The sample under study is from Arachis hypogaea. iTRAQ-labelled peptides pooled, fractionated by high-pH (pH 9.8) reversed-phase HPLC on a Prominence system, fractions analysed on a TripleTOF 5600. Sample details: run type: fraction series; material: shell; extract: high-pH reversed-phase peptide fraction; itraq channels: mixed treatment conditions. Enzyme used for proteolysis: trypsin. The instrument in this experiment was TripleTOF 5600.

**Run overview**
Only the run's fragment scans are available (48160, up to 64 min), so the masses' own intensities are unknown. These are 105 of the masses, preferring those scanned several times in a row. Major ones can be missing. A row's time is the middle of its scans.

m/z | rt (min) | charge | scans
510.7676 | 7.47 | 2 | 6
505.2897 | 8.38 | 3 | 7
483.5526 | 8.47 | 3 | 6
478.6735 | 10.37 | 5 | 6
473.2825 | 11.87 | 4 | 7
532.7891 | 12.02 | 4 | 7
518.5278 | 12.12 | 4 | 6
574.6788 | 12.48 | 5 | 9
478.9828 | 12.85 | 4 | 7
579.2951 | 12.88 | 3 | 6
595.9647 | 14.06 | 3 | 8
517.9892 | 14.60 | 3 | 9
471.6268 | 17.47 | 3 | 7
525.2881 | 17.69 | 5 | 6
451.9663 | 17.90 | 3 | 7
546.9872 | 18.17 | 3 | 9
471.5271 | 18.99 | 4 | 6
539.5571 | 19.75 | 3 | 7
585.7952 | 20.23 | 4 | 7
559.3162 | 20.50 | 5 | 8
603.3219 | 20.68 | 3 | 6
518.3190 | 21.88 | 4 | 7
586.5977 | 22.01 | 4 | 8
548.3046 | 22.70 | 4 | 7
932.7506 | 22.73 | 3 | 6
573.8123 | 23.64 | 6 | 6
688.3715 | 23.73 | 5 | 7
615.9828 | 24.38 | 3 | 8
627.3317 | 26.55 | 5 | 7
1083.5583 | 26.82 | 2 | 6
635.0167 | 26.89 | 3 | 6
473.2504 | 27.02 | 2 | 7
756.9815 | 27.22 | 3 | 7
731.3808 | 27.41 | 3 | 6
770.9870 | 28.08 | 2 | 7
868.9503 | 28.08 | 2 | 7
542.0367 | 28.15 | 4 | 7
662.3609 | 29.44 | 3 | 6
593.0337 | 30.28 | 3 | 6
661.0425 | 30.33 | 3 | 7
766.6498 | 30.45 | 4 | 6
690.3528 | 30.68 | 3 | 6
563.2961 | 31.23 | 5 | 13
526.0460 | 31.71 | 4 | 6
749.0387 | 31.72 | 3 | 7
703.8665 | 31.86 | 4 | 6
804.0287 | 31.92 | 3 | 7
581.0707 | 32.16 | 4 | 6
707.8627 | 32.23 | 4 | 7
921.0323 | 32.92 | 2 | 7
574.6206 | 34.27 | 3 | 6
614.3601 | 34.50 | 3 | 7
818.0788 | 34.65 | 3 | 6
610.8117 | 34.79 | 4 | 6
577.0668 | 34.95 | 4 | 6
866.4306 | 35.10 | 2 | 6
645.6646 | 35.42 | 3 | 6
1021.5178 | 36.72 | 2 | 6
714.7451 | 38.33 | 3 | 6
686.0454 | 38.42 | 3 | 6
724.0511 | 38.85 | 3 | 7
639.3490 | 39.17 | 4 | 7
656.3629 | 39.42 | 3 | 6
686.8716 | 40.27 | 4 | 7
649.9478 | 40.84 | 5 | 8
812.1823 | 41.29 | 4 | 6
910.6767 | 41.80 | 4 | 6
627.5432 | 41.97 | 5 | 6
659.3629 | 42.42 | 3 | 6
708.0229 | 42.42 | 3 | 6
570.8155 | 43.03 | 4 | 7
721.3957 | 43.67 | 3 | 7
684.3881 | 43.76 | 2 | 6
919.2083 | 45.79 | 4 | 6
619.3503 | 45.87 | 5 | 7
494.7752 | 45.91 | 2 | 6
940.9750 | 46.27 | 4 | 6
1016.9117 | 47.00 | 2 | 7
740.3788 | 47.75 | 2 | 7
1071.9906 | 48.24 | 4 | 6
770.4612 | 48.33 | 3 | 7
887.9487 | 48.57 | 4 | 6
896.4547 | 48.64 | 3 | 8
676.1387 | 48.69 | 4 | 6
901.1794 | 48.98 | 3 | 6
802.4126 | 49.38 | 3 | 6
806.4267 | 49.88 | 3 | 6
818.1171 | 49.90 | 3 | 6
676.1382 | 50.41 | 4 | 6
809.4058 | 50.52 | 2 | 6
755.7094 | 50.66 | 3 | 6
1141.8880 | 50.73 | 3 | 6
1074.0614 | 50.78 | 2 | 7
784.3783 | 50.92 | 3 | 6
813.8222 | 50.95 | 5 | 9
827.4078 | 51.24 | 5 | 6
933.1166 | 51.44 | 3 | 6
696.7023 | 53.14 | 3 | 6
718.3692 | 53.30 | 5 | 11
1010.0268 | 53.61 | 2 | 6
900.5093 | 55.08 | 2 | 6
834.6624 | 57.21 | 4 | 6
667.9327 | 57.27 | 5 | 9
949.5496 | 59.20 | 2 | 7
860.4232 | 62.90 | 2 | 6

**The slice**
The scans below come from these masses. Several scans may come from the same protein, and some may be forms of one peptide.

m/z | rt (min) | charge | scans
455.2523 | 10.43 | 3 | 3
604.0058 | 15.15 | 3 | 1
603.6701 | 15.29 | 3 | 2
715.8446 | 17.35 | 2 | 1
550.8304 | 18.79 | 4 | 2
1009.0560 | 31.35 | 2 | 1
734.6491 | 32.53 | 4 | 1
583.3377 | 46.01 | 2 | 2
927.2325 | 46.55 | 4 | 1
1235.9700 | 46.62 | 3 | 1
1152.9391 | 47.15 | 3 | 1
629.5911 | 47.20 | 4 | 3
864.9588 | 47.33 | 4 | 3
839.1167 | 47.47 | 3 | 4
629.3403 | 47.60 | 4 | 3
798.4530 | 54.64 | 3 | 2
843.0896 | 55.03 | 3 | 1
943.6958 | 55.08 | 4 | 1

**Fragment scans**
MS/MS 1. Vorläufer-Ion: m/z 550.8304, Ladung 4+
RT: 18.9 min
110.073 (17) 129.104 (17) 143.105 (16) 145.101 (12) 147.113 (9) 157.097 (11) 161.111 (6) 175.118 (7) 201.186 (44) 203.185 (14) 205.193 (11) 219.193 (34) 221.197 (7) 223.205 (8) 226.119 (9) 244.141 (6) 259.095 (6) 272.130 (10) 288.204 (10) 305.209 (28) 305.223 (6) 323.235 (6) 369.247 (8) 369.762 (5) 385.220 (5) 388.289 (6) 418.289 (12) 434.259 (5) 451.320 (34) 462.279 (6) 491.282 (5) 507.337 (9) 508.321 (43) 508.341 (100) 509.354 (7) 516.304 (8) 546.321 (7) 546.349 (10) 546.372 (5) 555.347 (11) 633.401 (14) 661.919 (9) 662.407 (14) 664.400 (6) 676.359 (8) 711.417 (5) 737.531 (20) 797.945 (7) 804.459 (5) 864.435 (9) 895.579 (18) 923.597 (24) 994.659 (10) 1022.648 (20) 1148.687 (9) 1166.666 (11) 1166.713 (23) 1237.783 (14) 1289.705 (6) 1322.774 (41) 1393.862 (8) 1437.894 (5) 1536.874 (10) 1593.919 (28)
Leading candidate: [+304.2054]-K[+304.2054]WVSGVGVDGVGK[+304.2054], 99%
Source protein: a variant or close relative of Ribulose bisphosphate carboxylase/oxygenase activase, chloroplastic (Ahy_A03g011375, A0A445DQJ5)
Fragment annotation: {"451.32": "y(1)", "508.34": "y(2)", "546.32": "y(9)^2", "546.35": "b(4)-H2O^2", "555.35": "b(4)^2", "633.40": "b(6)^2", "923.60": "b(2)", "994.66": "a(3)", "1022.65": "b(3)", "1148.69": "b(5)-H2O", "1166.71": "b(5)", "1536.87": "b(9)", "1593.92": "b(10)"}

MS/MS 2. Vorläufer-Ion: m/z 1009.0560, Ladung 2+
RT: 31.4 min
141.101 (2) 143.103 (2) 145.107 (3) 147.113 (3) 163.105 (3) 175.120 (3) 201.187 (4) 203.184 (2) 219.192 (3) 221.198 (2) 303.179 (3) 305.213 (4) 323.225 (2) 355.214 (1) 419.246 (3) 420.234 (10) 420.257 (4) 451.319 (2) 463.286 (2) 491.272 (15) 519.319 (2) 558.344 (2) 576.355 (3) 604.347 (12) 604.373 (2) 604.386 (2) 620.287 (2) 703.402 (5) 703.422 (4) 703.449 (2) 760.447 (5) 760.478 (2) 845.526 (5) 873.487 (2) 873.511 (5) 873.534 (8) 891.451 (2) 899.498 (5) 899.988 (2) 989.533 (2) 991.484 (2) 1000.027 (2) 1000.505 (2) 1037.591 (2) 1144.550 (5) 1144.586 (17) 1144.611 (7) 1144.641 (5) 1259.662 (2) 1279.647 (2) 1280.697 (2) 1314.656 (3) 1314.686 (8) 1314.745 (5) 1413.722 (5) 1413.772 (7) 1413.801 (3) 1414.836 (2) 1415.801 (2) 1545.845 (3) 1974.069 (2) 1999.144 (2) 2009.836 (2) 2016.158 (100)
Leading candidate: [+304.2054]-DAIVGLPGVTGLSTEQR, 99%
Source protein: ABC transporter G family member (Ahy_B08g094432, A0A444Y907)
Fragment annotation: {"175.12": "y(1)", "303.18": "y(2)", "305.21": "tag ion", "420.23": "b(1)", "463.29": "a(2)", "491.27": "b(2)", "576.36": "a(3)", "604.35": "b(3)", "620.29": "y(5)", "703.42": "b(4)", "760.45": "b(5)", "873.53": "b(6)", "891.45": "y(8)", "1144.59": "y(11)", "1314.69": "y(13)", "1413.77": "y(14)"}

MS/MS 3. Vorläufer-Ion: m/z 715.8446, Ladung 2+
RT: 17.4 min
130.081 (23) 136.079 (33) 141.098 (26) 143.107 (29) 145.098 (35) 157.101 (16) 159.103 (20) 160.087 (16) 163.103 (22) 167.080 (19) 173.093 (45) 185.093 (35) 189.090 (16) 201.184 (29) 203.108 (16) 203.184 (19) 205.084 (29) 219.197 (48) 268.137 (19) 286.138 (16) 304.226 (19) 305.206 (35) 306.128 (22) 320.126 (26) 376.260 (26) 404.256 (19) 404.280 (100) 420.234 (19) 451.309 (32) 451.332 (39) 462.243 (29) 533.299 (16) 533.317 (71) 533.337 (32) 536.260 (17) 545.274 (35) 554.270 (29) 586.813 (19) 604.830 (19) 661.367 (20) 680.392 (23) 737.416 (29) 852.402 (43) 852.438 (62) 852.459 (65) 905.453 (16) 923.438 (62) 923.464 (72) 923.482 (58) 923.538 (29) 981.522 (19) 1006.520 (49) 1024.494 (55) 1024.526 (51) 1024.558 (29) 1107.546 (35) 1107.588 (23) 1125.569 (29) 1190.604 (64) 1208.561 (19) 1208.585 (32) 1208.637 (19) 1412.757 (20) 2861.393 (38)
Leading candidate: [+304.2054]-VEFGDATTTAD, 99%
Source protein: Pyrophosphate--fructose 6-phosphate 1-phosphotransferase subunit alpha (PFP-ALPHA, A0A445B0R4)
Fragment annotation: {"205.08": "y(2)", "306.13": "y(3)", "320.13": "int FGD", "404.28": "b(1)", "533.32": "b(2)", "680.39": "b(3)", "737.42": "b(4)", "852.44": "b(5)", "905.45": "b(6)-H2O", "923.48": "b(6)", "1006.52": "b(7)-H2O", "1024.53": "b(7)", "1107.55": "b(8)-H2O", "1125.57": "b(8)"}

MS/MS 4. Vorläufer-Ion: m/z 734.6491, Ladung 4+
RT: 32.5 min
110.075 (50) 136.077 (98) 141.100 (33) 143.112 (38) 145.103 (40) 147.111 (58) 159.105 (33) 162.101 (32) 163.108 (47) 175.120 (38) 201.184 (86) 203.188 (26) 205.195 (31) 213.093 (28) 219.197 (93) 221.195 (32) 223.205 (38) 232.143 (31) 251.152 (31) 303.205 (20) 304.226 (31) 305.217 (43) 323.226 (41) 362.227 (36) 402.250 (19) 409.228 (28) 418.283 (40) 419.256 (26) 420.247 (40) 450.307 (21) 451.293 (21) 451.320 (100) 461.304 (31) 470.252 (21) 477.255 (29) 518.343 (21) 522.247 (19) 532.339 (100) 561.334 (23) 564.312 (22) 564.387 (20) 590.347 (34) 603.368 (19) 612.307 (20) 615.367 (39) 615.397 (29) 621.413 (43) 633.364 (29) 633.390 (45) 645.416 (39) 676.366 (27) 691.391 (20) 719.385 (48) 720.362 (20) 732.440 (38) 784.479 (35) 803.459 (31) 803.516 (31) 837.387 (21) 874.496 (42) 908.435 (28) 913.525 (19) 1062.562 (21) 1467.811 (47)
Leading candidate: [+304.2054]-GVATVAALDANAHQSLAQEYGIK[+304.2054], 90%
Source protein: protein disulfide-isomerase (Ahy_B07g088217, A0A444YDZ8)
Fragment annotation: {"136.08": "Y immonium", "451.32": "y(1)", "461.30": "b(2)", "532.34": "b(3)", "615.37": "b(4)-H2O", "621.41": "y(3)", "633.39": "b(4)", "784.48": "y(4)", "913.53": "y(5)"}

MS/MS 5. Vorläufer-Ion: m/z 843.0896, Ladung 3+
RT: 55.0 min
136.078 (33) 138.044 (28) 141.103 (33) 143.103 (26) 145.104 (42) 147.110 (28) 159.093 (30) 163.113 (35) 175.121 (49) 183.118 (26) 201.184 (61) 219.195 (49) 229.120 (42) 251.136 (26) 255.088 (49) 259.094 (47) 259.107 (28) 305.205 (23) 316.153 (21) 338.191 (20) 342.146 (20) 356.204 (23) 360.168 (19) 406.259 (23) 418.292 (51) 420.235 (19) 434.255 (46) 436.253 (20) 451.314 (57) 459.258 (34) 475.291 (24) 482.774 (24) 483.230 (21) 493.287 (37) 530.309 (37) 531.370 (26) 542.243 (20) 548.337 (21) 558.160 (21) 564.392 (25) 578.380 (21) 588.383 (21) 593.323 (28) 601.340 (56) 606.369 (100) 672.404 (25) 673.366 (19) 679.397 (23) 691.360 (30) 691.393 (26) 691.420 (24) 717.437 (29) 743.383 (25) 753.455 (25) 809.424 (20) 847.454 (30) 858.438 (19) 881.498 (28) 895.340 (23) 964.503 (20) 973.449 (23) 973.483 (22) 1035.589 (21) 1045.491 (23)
Leading candidate: [+304.2054]-TSIFQTALDTTADDAAAAAAAAR, 90%
Source protein: ABC transporter G family member (Ahy_B08g094432, A0A444Y907)
Fragment annotation: {"175.12": "y(1)", "406.26": "b(1)", "475.29": "b(2)-H2O", "493.29": "b(2)", "530.31": "y(6)", "578.38": "a(3)", "601.34": "y(7)", "606.37": "b(3)", "753.46": "b(4)", "858.44": "y(10)", "881.50": "b(5)", "973.48": "y(11)", "1035.59": "b(7)-H2O"}

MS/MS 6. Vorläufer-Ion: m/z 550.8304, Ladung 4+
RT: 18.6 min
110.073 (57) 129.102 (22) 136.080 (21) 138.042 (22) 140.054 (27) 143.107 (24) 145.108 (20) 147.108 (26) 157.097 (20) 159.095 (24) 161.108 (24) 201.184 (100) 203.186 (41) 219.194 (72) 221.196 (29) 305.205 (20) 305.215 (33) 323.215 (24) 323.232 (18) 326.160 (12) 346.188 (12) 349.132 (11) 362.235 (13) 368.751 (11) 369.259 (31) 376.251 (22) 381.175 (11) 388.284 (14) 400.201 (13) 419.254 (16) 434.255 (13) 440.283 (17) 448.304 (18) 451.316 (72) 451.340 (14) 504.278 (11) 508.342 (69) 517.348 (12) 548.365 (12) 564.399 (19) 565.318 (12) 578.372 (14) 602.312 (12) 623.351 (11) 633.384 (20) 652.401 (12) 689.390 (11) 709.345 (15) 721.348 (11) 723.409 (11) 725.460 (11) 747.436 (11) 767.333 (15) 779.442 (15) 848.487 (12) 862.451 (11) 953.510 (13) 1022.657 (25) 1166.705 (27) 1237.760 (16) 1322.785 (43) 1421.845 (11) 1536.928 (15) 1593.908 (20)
Same precursor as scan 1 and at about the same time. Recurring here: scan 1's b(3), b(5), b(10), y(1) and y(2).
Leading candidate: [+304.2054]-K[+304.2054]WVSGVGVDGVGK[+304.2054], 99%
Source protein: a variant or close relative of Ribulose bisphosphate carboxylase/oxygenase activase, chloroplastic (Ahy_A03g011375, A0A445DQJ5)
Fragment annotation: {"369.26": "b(1)^2", "451.32": "y(1)", "508.34": "y(2)", "633.38": "b(6)^2", "723.41": "y(12)-H2O^2", "779.44": "y(5)", "1022.66": "b(3)", "1166.71": "b(5)", "1322.79": "b(7)", "1421.85": "b(8)", "1536.93": "b(9)", "1593.91": "b(10)"}

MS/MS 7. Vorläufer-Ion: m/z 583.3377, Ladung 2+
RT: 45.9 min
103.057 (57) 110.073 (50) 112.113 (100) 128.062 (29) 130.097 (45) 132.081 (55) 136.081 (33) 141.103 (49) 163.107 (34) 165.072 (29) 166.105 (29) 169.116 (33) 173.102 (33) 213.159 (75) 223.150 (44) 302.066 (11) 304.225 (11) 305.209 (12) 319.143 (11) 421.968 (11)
Leading candidate: unassigned

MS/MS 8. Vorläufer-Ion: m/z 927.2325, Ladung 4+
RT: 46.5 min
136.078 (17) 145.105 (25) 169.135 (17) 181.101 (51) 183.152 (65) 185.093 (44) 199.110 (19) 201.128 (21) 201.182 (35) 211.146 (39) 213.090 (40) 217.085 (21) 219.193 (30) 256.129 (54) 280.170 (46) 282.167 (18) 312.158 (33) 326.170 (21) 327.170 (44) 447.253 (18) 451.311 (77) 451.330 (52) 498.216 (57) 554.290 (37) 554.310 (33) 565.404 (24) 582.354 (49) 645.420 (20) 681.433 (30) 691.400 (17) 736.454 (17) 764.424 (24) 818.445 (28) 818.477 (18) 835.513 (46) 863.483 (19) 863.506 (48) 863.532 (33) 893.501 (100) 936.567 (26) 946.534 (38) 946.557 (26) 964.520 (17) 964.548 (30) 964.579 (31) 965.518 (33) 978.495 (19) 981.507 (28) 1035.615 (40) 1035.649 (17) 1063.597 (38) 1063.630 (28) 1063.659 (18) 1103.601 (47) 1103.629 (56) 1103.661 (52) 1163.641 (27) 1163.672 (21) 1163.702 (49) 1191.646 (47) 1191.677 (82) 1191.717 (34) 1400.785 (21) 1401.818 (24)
Leading candidate: [+42.0106]-AAAAARPLVTVQPLDGDMATDAQPTVPLPDVMK[+304.2054], 99%
Source protein: Large ribosomal subunit protein uL4 C-terminal domain-containing protein (Ahy_B02g059350, A0A445AGJ8)
Fragment annotation: {"185.09": "b(2)", "256.13": "b(3)", "326.17": "int PLD", "327.17": "b(4)", "447.25": "y(5)^2", "451.31": "y(1)", "498.22": "int PLDGD", "554.31": "b(6)", "582.35": "y(2)", "681.43": "y(3)", "835.51": "a(9)", "863.51": "b(9)", "893.50": "y(5)", "946.56": "b(10)-H2O", "964.55": "b(10)", "1063.63": "b(11)", "1103.60": "y(28)^3", "1103.63": "y(7)", "1191.68": "b(12)", "1400.79": "y(10)", "1401.82": "b(14)"}

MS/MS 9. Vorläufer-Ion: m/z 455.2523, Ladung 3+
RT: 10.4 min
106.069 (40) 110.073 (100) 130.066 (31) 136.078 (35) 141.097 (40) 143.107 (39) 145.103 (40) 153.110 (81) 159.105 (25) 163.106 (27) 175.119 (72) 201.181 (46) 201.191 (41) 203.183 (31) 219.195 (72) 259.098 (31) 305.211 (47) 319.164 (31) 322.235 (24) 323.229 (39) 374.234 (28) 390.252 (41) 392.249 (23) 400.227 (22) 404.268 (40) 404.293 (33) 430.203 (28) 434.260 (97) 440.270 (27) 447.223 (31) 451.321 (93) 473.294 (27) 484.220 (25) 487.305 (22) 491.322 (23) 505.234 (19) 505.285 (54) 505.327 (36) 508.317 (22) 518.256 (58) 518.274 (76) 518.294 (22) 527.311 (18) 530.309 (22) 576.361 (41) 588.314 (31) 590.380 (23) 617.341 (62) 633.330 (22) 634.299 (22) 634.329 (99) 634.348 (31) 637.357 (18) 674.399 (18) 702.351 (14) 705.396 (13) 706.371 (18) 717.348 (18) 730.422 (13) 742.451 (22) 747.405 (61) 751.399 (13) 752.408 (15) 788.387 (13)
Leading candidate: [+304.2054]-EAEIVAQSGR, 99%
Source protein: Protein translocase subunit SecA (Ahy_A09g045136, A0A445BLN6)
Fragment annotation: {"175.12": "y(1)", "305.21": "tag ion", "430.20": "y(4)-NH3", "434.26": "b(1)", "447.22": "y(4)", "505.29": "b(2)", "518.27": "y(5)", "617.34": "y(6)", "634.33": "b(3)", "730.42": "y(7)", "747.41": "b(4)"}

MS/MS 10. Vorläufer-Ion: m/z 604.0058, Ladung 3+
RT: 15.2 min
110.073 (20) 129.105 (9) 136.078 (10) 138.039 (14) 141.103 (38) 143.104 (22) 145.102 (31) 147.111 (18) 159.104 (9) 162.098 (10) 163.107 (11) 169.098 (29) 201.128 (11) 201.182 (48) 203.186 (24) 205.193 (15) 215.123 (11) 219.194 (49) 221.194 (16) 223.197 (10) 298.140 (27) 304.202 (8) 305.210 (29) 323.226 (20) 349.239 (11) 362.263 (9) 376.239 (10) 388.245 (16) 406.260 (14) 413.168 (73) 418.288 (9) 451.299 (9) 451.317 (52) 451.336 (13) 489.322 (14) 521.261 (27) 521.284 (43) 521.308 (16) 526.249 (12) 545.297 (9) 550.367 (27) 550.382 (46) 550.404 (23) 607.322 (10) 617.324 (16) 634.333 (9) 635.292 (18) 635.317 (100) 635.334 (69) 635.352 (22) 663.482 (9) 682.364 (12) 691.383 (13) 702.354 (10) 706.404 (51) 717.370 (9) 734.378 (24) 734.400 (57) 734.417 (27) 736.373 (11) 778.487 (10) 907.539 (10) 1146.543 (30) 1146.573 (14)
Leading candidate: [+304.2054]-TDNVPAEDIVK[+304.2054] isolated at M+1, 99%
Source protein: Ribulose bisphosphate carboxylase/oxygenase activase, chloroplastic (Ahy_A03g011375, A0A445DQJ5)
Fragment annotation: {"298.14": "int PAE", "305.21": "tag ion", "406.26": "b(1)", "413.17": "int PAED", "451.32": "y(1)", "521.28": "b(2)", "526.25": "int PAEDI", "550.38": "y(2)", "617.32": "b(3)-H2O", "635.33": "b(3)", "663.48": "y(3)", "706.40": "a(4)", "717.37": "b(4)-NH3", "734.40": "b(4)", "778.49": "y(4)", "907.54": "y(5)", "1146.57": "b(8)"}

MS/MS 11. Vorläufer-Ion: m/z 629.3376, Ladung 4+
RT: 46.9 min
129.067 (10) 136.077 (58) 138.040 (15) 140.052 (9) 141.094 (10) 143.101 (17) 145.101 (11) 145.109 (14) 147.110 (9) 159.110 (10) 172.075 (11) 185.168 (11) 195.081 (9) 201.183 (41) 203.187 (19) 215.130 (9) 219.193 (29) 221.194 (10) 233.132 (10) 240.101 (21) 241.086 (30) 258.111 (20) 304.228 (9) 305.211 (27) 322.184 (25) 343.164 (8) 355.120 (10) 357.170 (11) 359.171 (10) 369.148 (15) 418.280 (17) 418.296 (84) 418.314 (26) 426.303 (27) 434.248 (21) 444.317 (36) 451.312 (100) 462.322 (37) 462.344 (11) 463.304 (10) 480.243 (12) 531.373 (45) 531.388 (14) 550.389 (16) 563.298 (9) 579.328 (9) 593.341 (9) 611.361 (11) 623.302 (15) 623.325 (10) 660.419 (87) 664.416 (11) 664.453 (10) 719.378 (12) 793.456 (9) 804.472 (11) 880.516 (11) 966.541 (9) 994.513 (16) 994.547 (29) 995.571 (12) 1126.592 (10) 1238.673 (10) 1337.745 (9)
Leading candidate: [+304.2054]-LLEYGNM[+15.9949]LVQ[-17.0265]EQENVK[+304.2054], 20%; [+304.2054]-LLEYGNM[+15.9949]LVQEQ[-17.0265]ENVK[+304.2054], 15%
The fragments leave the site open.
Source protein: Ribulose bisphosphate carboxylase/oxygenase activase, chloroplastic (Ahy_A03g011375, A0A445DQJ5), if the peptide is right
Fragment annotation, taking the likeliest candidate: {"136.08": "Y immonium", "305.21": "tag ion", "418.30": "b(1)", "451.31": "y(1)", "531.37": "b(2)", "550.39": "y(2)", "660.42": "b(3)", "880.52": "b(5)", "994.55": "b(6)"}

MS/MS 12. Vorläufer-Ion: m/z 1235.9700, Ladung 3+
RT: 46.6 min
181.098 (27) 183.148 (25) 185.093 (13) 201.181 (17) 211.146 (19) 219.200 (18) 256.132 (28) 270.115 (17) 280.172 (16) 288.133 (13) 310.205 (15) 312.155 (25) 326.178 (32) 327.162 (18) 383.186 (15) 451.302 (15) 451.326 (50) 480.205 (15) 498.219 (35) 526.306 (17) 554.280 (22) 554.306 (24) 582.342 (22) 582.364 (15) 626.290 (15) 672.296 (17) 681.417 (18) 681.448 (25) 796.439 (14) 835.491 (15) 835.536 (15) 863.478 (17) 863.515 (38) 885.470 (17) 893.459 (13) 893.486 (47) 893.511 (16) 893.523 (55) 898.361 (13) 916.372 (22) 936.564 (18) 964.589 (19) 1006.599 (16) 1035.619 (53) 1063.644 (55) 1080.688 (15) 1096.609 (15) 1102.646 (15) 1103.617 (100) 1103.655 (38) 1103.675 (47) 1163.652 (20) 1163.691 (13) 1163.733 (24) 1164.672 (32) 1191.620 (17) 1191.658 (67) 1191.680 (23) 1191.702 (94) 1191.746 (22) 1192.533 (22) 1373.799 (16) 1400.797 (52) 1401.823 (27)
The same neutral mass as scan 8, at another charge and at about the same time. The peaks in common include that scan's b(9), b(11), b(12), b(14), y(2), y(3), y(5) and y(10).
Leading candidate: [+42.0106]-AAAAARPLVTVQPLDGDMATDAQPTVPLPDVMK[+304.2054], 99%
Source protein: Large ribosomal subunit protein uL4 C-terminal domain-containing protein (Ahy_B02g059350, A0A445AGJ8)
Fragment annotation: {"185.09": "b(2)", "256.13": "b(3)", "312.16": "int PDV", "326.18": "b(7)^2", "327.16": "b(4)", "451.33": "y(1)", "498.22": "int PLDGD", "554.31": "b(6)", "582.36": "y(2)", "681.42": "y(3)", "796.44": "y(4)", "863.52": "b(9)", "893.51": "y(5)", "1006.60": "y(6)", "1063.64": "b(11)", "1103.66": "y(7)", "1163.69": "a(12)", "1191.68": "b(12)", "1400.80": "y(10)", "1401.82": "b(14)"}

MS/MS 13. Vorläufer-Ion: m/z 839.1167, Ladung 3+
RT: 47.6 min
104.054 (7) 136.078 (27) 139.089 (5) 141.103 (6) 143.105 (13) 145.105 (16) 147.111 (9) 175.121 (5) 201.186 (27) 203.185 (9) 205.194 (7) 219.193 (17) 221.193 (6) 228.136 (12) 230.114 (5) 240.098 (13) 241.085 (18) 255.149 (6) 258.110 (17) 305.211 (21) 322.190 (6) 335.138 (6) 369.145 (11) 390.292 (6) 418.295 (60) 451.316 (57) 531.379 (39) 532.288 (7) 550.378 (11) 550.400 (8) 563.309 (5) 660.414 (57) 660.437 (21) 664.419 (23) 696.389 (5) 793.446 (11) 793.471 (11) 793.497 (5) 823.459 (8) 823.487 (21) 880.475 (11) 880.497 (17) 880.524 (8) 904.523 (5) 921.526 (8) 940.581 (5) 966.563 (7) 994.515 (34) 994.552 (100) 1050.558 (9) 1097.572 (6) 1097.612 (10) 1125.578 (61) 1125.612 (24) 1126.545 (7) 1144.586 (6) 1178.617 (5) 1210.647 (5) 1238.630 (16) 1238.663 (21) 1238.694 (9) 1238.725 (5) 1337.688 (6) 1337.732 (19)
Leading candidate: [+304.2054]-LLEYGNMLVQEQENVK[+304.2054], 99%
Source protein: Ribulose bisphosphate carboxylase/oxygenase activase, chloroplastic (Ahy_A03g011375, A0A445DQJ5)
Fragment annotation: {"104.05": "M immonium", "136.08": "Y immonium", "305.21": "tag ion", "390.29": "a(1)", "418.30": "b(1)", "451.32": "y(1)", "531.38": "b(2)", "550.38": "y(2)", "660.41": "b(3)", "664.42": "y(3)", "793.47": "y(4)", "823.49": "b(4)", "880.50": "b(5)", "921.53": "y(5)", "994.55": "b(6)", "1050.56": "y(6)", "1125.58": "b(7)", "1178.62": "y(7)", "1238.66": "b(8)", "1337.73": "b(9)"}

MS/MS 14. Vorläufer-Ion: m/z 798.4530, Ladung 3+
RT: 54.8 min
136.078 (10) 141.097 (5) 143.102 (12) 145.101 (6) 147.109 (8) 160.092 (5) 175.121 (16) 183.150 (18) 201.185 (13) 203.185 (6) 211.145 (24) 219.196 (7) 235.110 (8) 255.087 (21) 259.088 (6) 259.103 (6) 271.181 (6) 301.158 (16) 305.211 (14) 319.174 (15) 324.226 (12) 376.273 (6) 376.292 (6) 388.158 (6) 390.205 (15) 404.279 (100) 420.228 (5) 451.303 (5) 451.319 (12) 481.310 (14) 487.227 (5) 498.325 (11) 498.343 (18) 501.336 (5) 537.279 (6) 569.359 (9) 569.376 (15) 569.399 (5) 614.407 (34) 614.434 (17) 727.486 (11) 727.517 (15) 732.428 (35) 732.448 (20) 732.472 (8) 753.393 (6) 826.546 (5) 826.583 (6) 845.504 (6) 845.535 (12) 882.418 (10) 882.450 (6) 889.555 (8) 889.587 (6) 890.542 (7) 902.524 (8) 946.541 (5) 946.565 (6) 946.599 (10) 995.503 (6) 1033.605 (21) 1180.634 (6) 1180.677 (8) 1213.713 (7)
Leading candidate: [+304.2054]-VPIIVTGNDFSTLYAPLIR, 99%
Source protein: Ribulose bisphosphate carboxylase/oxygenase activase, chloroplastic (Ahy_A03g011375, A0A445DQJ5)
Fragment annotation: {"136.08": "Y immonium", "175.12": "y(1)", "271.18": "y(2)-NH3", "305.21": "tag ion", "324.23": "int PII", "376.29": "a(1)", "404.28": "b(1)", "481.31": "y(4)-NH3", "498.34": "y(4)", "501.34": "b(2)", "569.38": "y(5)", "614.41": "b(3)", "732.45": "y(6)", "826.58": "b(5)", "845.54": "y(7)", "946.57": "y(8)", "1033.61": "y(9)", "1180.68": "y(10)", "1213.71": "b(9)"}

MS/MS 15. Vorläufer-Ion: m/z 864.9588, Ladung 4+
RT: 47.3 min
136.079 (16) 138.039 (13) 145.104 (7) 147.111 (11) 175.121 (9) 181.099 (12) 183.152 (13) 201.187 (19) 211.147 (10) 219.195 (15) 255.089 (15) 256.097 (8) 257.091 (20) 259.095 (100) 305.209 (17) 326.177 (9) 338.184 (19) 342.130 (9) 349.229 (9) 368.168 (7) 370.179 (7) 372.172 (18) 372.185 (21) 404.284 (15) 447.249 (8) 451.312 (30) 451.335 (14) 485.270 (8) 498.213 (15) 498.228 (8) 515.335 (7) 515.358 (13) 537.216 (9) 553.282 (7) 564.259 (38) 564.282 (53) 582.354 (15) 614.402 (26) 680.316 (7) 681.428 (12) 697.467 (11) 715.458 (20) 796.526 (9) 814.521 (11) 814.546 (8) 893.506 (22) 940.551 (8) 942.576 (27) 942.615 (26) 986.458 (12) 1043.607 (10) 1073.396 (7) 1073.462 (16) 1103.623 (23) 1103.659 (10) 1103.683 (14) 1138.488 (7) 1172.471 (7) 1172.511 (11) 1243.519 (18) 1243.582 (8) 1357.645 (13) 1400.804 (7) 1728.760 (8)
Compared with scan 12, this peptide measures about 249.08 Da lighter. The peaks in common include scan 12's y(2), y(3), y(5), y(7) and y(10). Shifted by that mass: that scan's b(11) to 814.55 (b(5) here), b(12) to 942.58 (b(6) here).
Leading candidate: [+304.2054]-PLVTVQPLDGDMATDAQPTVPLPDVMK[+304.2054], 90%
Source protein: Large ribosomal subunit protein uL4 C-terminal domain-containing protein (Ahy_B02g059350, A0A445AGJ8)
Fragment annotation: {"305.21": "tag ion", "447.25": "y(5)^2", "451.31": "y(1)", "515.36": "b(2)", "582.35": "y(2)", "681.43": "y(3)", "697.47": "b(4)-H2O", "715.46": "b(4)", "796.53": "b(5)-H2O", "814.55": "b(5)", "893.51": "y(5)", "942.58": "b(6)", "1103.66": "y(7)", "1400.80": "y(10)"}

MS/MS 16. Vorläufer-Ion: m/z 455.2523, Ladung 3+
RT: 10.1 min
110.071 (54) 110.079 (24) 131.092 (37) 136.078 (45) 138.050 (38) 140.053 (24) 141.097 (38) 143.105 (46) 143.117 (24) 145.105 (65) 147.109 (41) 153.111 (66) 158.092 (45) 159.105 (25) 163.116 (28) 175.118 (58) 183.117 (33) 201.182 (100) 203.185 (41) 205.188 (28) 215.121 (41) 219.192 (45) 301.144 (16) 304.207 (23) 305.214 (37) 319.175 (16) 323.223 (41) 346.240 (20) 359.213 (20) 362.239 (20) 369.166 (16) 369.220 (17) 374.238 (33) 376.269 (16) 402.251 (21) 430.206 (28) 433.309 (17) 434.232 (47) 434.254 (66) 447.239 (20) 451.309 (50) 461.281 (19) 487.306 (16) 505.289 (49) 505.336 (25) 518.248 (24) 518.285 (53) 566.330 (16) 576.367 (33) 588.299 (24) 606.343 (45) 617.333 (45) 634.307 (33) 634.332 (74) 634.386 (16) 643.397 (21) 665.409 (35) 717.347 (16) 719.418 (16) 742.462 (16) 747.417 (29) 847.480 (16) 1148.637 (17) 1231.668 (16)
Same precursor as scan 9 and at about the same time. The peaks in common include scan 9's b(1), b(2), b(3), b(4), y(1) and y(6).
Leading candidate: [+304.2054]-EAEIVAQSGR, 99%
Source protein: Protein translocase subunit SecA (Ahy_A09g045136, A0A445BLN6)
Fragment annotation: {"158.09": "y(1)-NH3", "175.12": "y(1)", "305.21": "tag ion", "319.18": "y(3)", "430.21": "y(4)-NH3", "434.25": "b(1)", "505.29": "b(2)", "606.34": "a(3)", "617.33": "y(6)", "634.33": "b(3)", "719.42": "a(4)", "747.42": "b(4)"}

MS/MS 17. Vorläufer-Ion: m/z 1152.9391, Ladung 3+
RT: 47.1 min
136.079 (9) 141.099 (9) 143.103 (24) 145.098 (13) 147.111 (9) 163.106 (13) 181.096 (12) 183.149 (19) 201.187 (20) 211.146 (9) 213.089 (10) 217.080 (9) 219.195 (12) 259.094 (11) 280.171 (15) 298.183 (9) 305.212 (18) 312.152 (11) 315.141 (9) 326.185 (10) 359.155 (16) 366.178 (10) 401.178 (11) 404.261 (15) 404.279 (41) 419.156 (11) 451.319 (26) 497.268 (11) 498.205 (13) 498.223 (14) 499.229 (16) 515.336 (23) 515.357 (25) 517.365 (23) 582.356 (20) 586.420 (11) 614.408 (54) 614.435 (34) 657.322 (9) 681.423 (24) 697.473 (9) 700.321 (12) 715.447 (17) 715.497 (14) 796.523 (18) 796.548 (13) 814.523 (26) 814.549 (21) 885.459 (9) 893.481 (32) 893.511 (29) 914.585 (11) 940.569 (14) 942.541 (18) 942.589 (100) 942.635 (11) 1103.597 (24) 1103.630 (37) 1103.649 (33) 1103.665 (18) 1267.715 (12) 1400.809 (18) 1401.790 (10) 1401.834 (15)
The same neutral mass as scan 15, in a different charge state and at about the same time. Recurring here: that scan's b(2), b(6), y(1), y(2), y(3), y(5), y(7) and y(10).
Leading candidate: [+304.2054]-PLVTVQPLDGDMATDAQPTVPLPDVMK[+304.2054], 90%
Source protein: Large ribosomal subunit protein uL4 C-terminal domain-containing protein (Ahy_B02g059350, A0A445AGJ8)
Fragment annotation: {"305.21": "tag ion", "312.15": "int PDV", "359.16": "int ATDA", "419.16": "int DMAT", "451.32": "y(1)", "515.36": "b(2)", "582.36": "y(2)", "586.42": "a(3)", "614.41": "b(3)", "681.42": "y(3)", "796.52": "b(5)-H2O", "814.52": "b(5)", "893.51": "y(5)", "942.59": "b(6)", "1103.65": "y(7)", "1400.81": "y(10)"}

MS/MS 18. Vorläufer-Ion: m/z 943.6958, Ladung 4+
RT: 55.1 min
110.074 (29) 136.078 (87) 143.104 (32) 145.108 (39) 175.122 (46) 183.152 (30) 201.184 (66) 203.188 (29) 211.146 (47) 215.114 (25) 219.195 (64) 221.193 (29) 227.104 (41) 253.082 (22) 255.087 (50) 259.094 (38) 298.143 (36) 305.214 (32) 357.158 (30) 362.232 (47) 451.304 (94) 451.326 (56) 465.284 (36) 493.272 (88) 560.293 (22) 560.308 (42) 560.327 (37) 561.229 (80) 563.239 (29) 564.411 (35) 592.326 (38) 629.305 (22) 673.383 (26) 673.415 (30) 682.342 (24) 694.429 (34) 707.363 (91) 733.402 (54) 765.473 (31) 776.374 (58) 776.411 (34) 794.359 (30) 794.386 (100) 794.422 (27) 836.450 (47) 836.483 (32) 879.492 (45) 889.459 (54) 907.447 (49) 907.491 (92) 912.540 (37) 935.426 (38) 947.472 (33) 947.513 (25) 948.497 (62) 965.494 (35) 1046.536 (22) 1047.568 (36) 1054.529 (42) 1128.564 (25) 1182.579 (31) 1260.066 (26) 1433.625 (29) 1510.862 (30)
Leading candidate: [+304.2054]-GMVDSLFQAPMQTGTHYAVMSSYEYLSQGLR, 75%; [+304.2054]-GMVDSLFQAPMNDGTHYAVMSSYEYISQGLR, 10%
More than one peptide fits the precursor and some of the fragments.
Source protein: Ribulose bisphosphate carboxylase/oxygenase activase, chloroplastic (Ahy_A03g011375, A0A445DQJ5), if the peptide is right
Fragment annotation, taking the likeliest candidate: {"110.07": "H immonium", "136.08": "Y immonium", "175.12": "y(1)", "357.16": "int PMQ", "362.23": "b(1)", "465.28": "a(2)", "493.27": "b(2)", "560.31": "y(5)", "592.33": "b(3)", "673.38": "y(6)", "707.36": "b(4)", "776.37": "b(5)-H2O", "794.39": "b(5)", "836.45": "y(7)", "889.46": "b(6)-H2O", "907.49": "b(6)", "947.51": "y(8)-H2O", "948.50": "y(8)-NH3", "965.49": "y(8)", "1054.53": "b(7)", "1128.56": "y(9)", "1182.58": "b(8)", "1260.07": "y(22)^2"}

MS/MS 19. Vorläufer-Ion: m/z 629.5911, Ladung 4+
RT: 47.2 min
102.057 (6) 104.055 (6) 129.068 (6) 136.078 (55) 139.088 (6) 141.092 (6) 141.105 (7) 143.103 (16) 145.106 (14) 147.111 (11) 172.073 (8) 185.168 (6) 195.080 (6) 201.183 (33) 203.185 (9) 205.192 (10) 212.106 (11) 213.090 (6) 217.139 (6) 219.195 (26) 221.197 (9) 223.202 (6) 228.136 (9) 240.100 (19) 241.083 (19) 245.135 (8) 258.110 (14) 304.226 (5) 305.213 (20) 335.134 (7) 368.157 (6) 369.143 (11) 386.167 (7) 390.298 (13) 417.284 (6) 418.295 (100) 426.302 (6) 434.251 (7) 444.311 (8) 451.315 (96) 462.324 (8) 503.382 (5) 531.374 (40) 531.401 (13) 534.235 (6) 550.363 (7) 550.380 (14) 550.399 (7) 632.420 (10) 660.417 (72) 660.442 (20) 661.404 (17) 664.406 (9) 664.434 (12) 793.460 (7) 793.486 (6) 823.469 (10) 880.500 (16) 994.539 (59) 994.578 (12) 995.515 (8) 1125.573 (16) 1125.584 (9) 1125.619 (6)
Same neutral mass as scan 13, at another charge and at about the same time. Recurring here: that scan's b(4), b(5), b(6), b(7), y(1), y(2), y(3) and y(4).
Leading candidate: [+304.2054]-LLEYGNMLVQEQENVK[+304.2054], 99%
Source protein: Ribulose bisphosphate carboxylase/oxygenase activase, chloroplastic (Ahy_A03g011375, A0A445DQJ5)
Fragment annotation: {"104.06": "M immonium", "136.08": "Y immonium", "335.13": "int YGN", "390.30": "a(1)", "418.30": "b(1)", "451.32": "y(1)", "503.38": "a(2)", "531.37": "b(2)", "550.38": "y(2)", "632.42": "a(3)", "660.42": "b(3)", "664.43": "y(3)", "793.46": "y(4)", "823.47": "b(4)", "880.50": "b(5)", "994.54": "b(6)", "1125.58": "b(7)"}

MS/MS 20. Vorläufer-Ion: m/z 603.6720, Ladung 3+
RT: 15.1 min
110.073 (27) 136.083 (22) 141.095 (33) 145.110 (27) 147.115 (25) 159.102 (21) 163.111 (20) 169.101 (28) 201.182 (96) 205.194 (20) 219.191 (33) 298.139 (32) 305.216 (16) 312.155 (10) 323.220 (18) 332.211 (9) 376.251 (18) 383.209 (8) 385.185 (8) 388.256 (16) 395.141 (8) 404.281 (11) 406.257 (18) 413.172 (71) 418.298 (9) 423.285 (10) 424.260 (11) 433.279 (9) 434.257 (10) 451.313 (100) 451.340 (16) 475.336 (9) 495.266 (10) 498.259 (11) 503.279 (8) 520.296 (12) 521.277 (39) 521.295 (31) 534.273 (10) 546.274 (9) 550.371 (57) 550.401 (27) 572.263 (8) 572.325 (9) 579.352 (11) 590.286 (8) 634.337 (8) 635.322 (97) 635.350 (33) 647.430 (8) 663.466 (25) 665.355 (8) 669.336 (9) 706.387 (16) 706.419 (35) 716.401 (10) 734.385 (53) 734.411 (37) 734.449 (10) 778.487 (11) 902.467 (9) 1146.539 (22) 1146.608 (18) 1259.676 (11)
Leading candidate: [+304.2054]-TDNVPAEDIVK[+304.2054], 99%
Source protein: Ribulose bisphosphate carboxylase/oxygenase activase, chloroplastic (Ahy_A03g011375, A0A445DQJ5)
Fragment annotation: {"298.14": "int PAE", "406.26": "b(1)", "451.31": "y(1)", "503.28": "b(2)-H2O", "521.30": "b(2)", "550.37": "y(2)", "635.32": "b(3)", "663.47": "y(3)", "734.41": "b(4)", "778.49": "y(4)", "902.47": "b(6)", "1146.54": "b(8)"}

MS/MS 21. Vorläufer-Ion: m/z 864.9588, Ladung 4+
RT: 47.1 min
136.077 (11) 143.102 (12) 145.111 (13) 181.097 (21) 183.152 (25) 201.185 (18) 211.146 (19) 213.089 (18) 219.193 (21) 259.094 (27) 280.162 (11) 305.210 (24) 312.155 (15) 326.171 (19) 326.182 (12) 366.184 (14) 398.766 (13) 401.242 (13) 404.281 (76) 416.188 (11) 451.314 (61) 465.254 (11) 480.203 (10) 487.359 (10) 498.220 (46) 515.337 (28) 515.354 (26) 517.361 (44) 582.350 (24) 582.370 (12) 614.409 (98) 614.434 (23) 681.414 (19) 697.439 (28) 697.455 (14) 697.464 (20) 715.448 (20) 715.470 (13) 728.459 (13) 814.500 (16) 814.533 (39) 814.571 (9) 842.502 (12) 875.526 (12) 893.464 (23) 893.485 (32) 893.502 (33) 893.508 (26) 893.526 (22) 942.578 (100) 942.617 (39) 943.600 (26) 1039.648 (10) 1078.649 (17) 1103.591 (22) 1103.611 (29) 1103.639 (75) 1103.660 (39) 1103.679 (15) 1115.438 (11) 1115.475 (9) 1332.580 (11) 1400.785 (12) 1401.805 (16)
Same precursor as scan 15 and at about the same time. Recurring here: scan 15's b(5), b(6), y(1), y(2), y(3), y(5), y(7) and y(10).
Leading candidate: [+304.2054]-PLVTVQPLDGDMATDAQPTVPLPDVMK[+304.2054], 90%
Source protein: Large ribosomal subunit protein uL4 C-terminal domain-containing protein (Ahy_B02g059350, A0A445AGJ8)
Fragment annotation: {"305.21": "tag ion", "312.16": "int PDV", "326.17": "int PLD", "451.31": "y(1)", "487.36": "a(2)", "498.22": "int PLDGD", "515.35": "b(2)", "582.35": "y(2)", "614.41": "b(3)", "681.41": "y(3)", "697.46": "b(4)-H2O", "715.47": "b(4)", "814.53": "b(5)", "893.51": "y(5)", "942.58": "b(6)", "1039.65": "b(7)", "1103.64": "y(7)", "1400.79": "y(10)"}

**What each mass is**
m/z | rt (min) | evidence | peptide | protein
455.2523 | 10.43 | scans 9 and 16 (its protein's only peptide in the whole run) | [+304.2054]-EAEIVAQSGR | Protein translocase subunit SecA (A0A445BLN6) (rests on one peptide)
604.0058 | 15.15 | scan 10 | [+304.2054]-TDNVPAEDIVK[+304.2054] isolated at M+1 | Ribulose bisphosphate carboxylase/oxygenase activase, chloroplastic (A0A445DQJ5)
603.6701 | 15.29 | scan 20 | [+304.2054]-TDNVPAEDIVK[+304.2054] | Ribulose bisphosphate carboxylase/oxygenase activase, chloroplastic (A0A445DQJ5)
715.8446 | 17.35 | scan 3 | [+304.2054]-VEFGDATTTAD | PFP-ALPHA
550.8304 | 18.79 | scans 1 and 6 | [+304.2054]-K[+304.2054]WVSGVGVDGVGK[+304.2054] | a variant or close relative of Ribulose bisphosphate carboxylase/oxygenase activase, chloroplastic (A0A445DQJ5)
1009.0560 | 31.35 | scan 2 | [+304.2054]-DAIVGLPGVTGLSTEQR | ABC transporter G family member (A0A444Y907)
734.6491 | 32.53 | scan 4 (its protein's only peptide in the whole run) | [+304.2054]-GVATVAALDANAHQSLAQEYGIK[+304.2054] | protein disulfide-isomerase (A0A444YDZ8) (rests on one peptide)
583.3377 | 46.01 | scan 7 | no label | -
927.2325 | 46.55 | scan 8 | [+42.0106]-AAAAARPLVTVQPLDGDMATDAQPTVPLPDVMK[+304.2054] | Large ribosomal subunit protein uL4 C-terminal domain-containing protein (A0A445AGJ8)
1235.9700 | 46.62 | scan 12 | [+42.0106]-AAAAARPLVTVQPLDGDMATDAQPTVPLPDVMK[+304.2054] | Large ribosomal subunit protein uL4 C-terminal domain-containing protein (A0A445AGJ8)
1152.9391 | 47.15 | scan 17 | [+304.2054]-PLVTVQPLDGDMATDAQPTVPLPDVMK[+304.2054] | Large ribosomal subunit protein uL4 C-terminal domain-containing protein (A0A445AGJ8)
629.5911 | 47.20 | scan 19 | [+304.2054]-LLEYGNMLVQEQENVK[+304.2054] | Ribulose bisphosphate carboxylase/oxygenase activase, chloroplastic (A0A445DQJ5)
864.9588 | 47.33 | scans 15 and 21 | [+304.2054]-PLVTVQPLDGDMATDAQPTVPLPDVMK[+304.2054] | Large ribosomal subunit protein uL4 C-terminal domain-containing protein (A0A445AGJ8)
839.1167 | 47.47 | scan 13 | [+304.2054]-LLEYGNMLVQEQENVK[+304.2054] | Ribulose bisphosphate carboxylase/oxygenase activase, chloroplastic (A0A445DQJ5)
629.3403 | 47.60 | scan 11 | [+304.2054]-LLEYGNM[+15.9949]LVQ[-17.0265]EQENVK[+304.2054] (only a guess) | Ribulose bisphosphate carboxylase/oxygenase activase, chloroplastic (A0A445DQJ5), if the peptide is right
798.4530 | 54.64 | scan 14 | [+304.2054]-VPIIVTGNDFSTLYAPLIR | Ribulose bisphosphate carboxylase/oxygenase activase, chloroplastic (A0A445DQJ5)
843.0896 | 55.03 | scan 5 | [+304.2054]-TSIFQTALDTTADDAAAAAAAAR | ABC transporter G family member (A0A444Y907)
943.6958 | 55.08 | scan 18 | [+304.2054]-GMVDSLFQAPMQTGTHYAVMSSYEYLSQGLR (uncertain) | Ribulose bisphosphate carboxylase/oxygenase activase, chloroplastic (A0A445DQJ5), if the peptide is right

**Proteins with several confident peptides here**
- Scans 1, 6, 10, 13, 14, 19 and 20: 4 peptides of Ribulose bisphosphate carboxylase/oxygenase activase, chloroplastic (Ahy_A03g011375, A0A445DQJ5) or of its close relatives. Scans 11 and 18 may belong here too.
- Scans 2 and 5: 2 peptides of ABC transporter G family member (Ahy_B08g094432, A0A444Y907). These scans cover residues 62-84 and 992-1008 of its 2328 residues.
- Scans 8, 12, 15, 17 and 21: 2 peptides of Large ribosomal subunit protein uL4 C-terminal domain-containing protein (Ahy_B02g059350, A0A445AGJ8). These scans cover residues 2-34 of its 406 residues.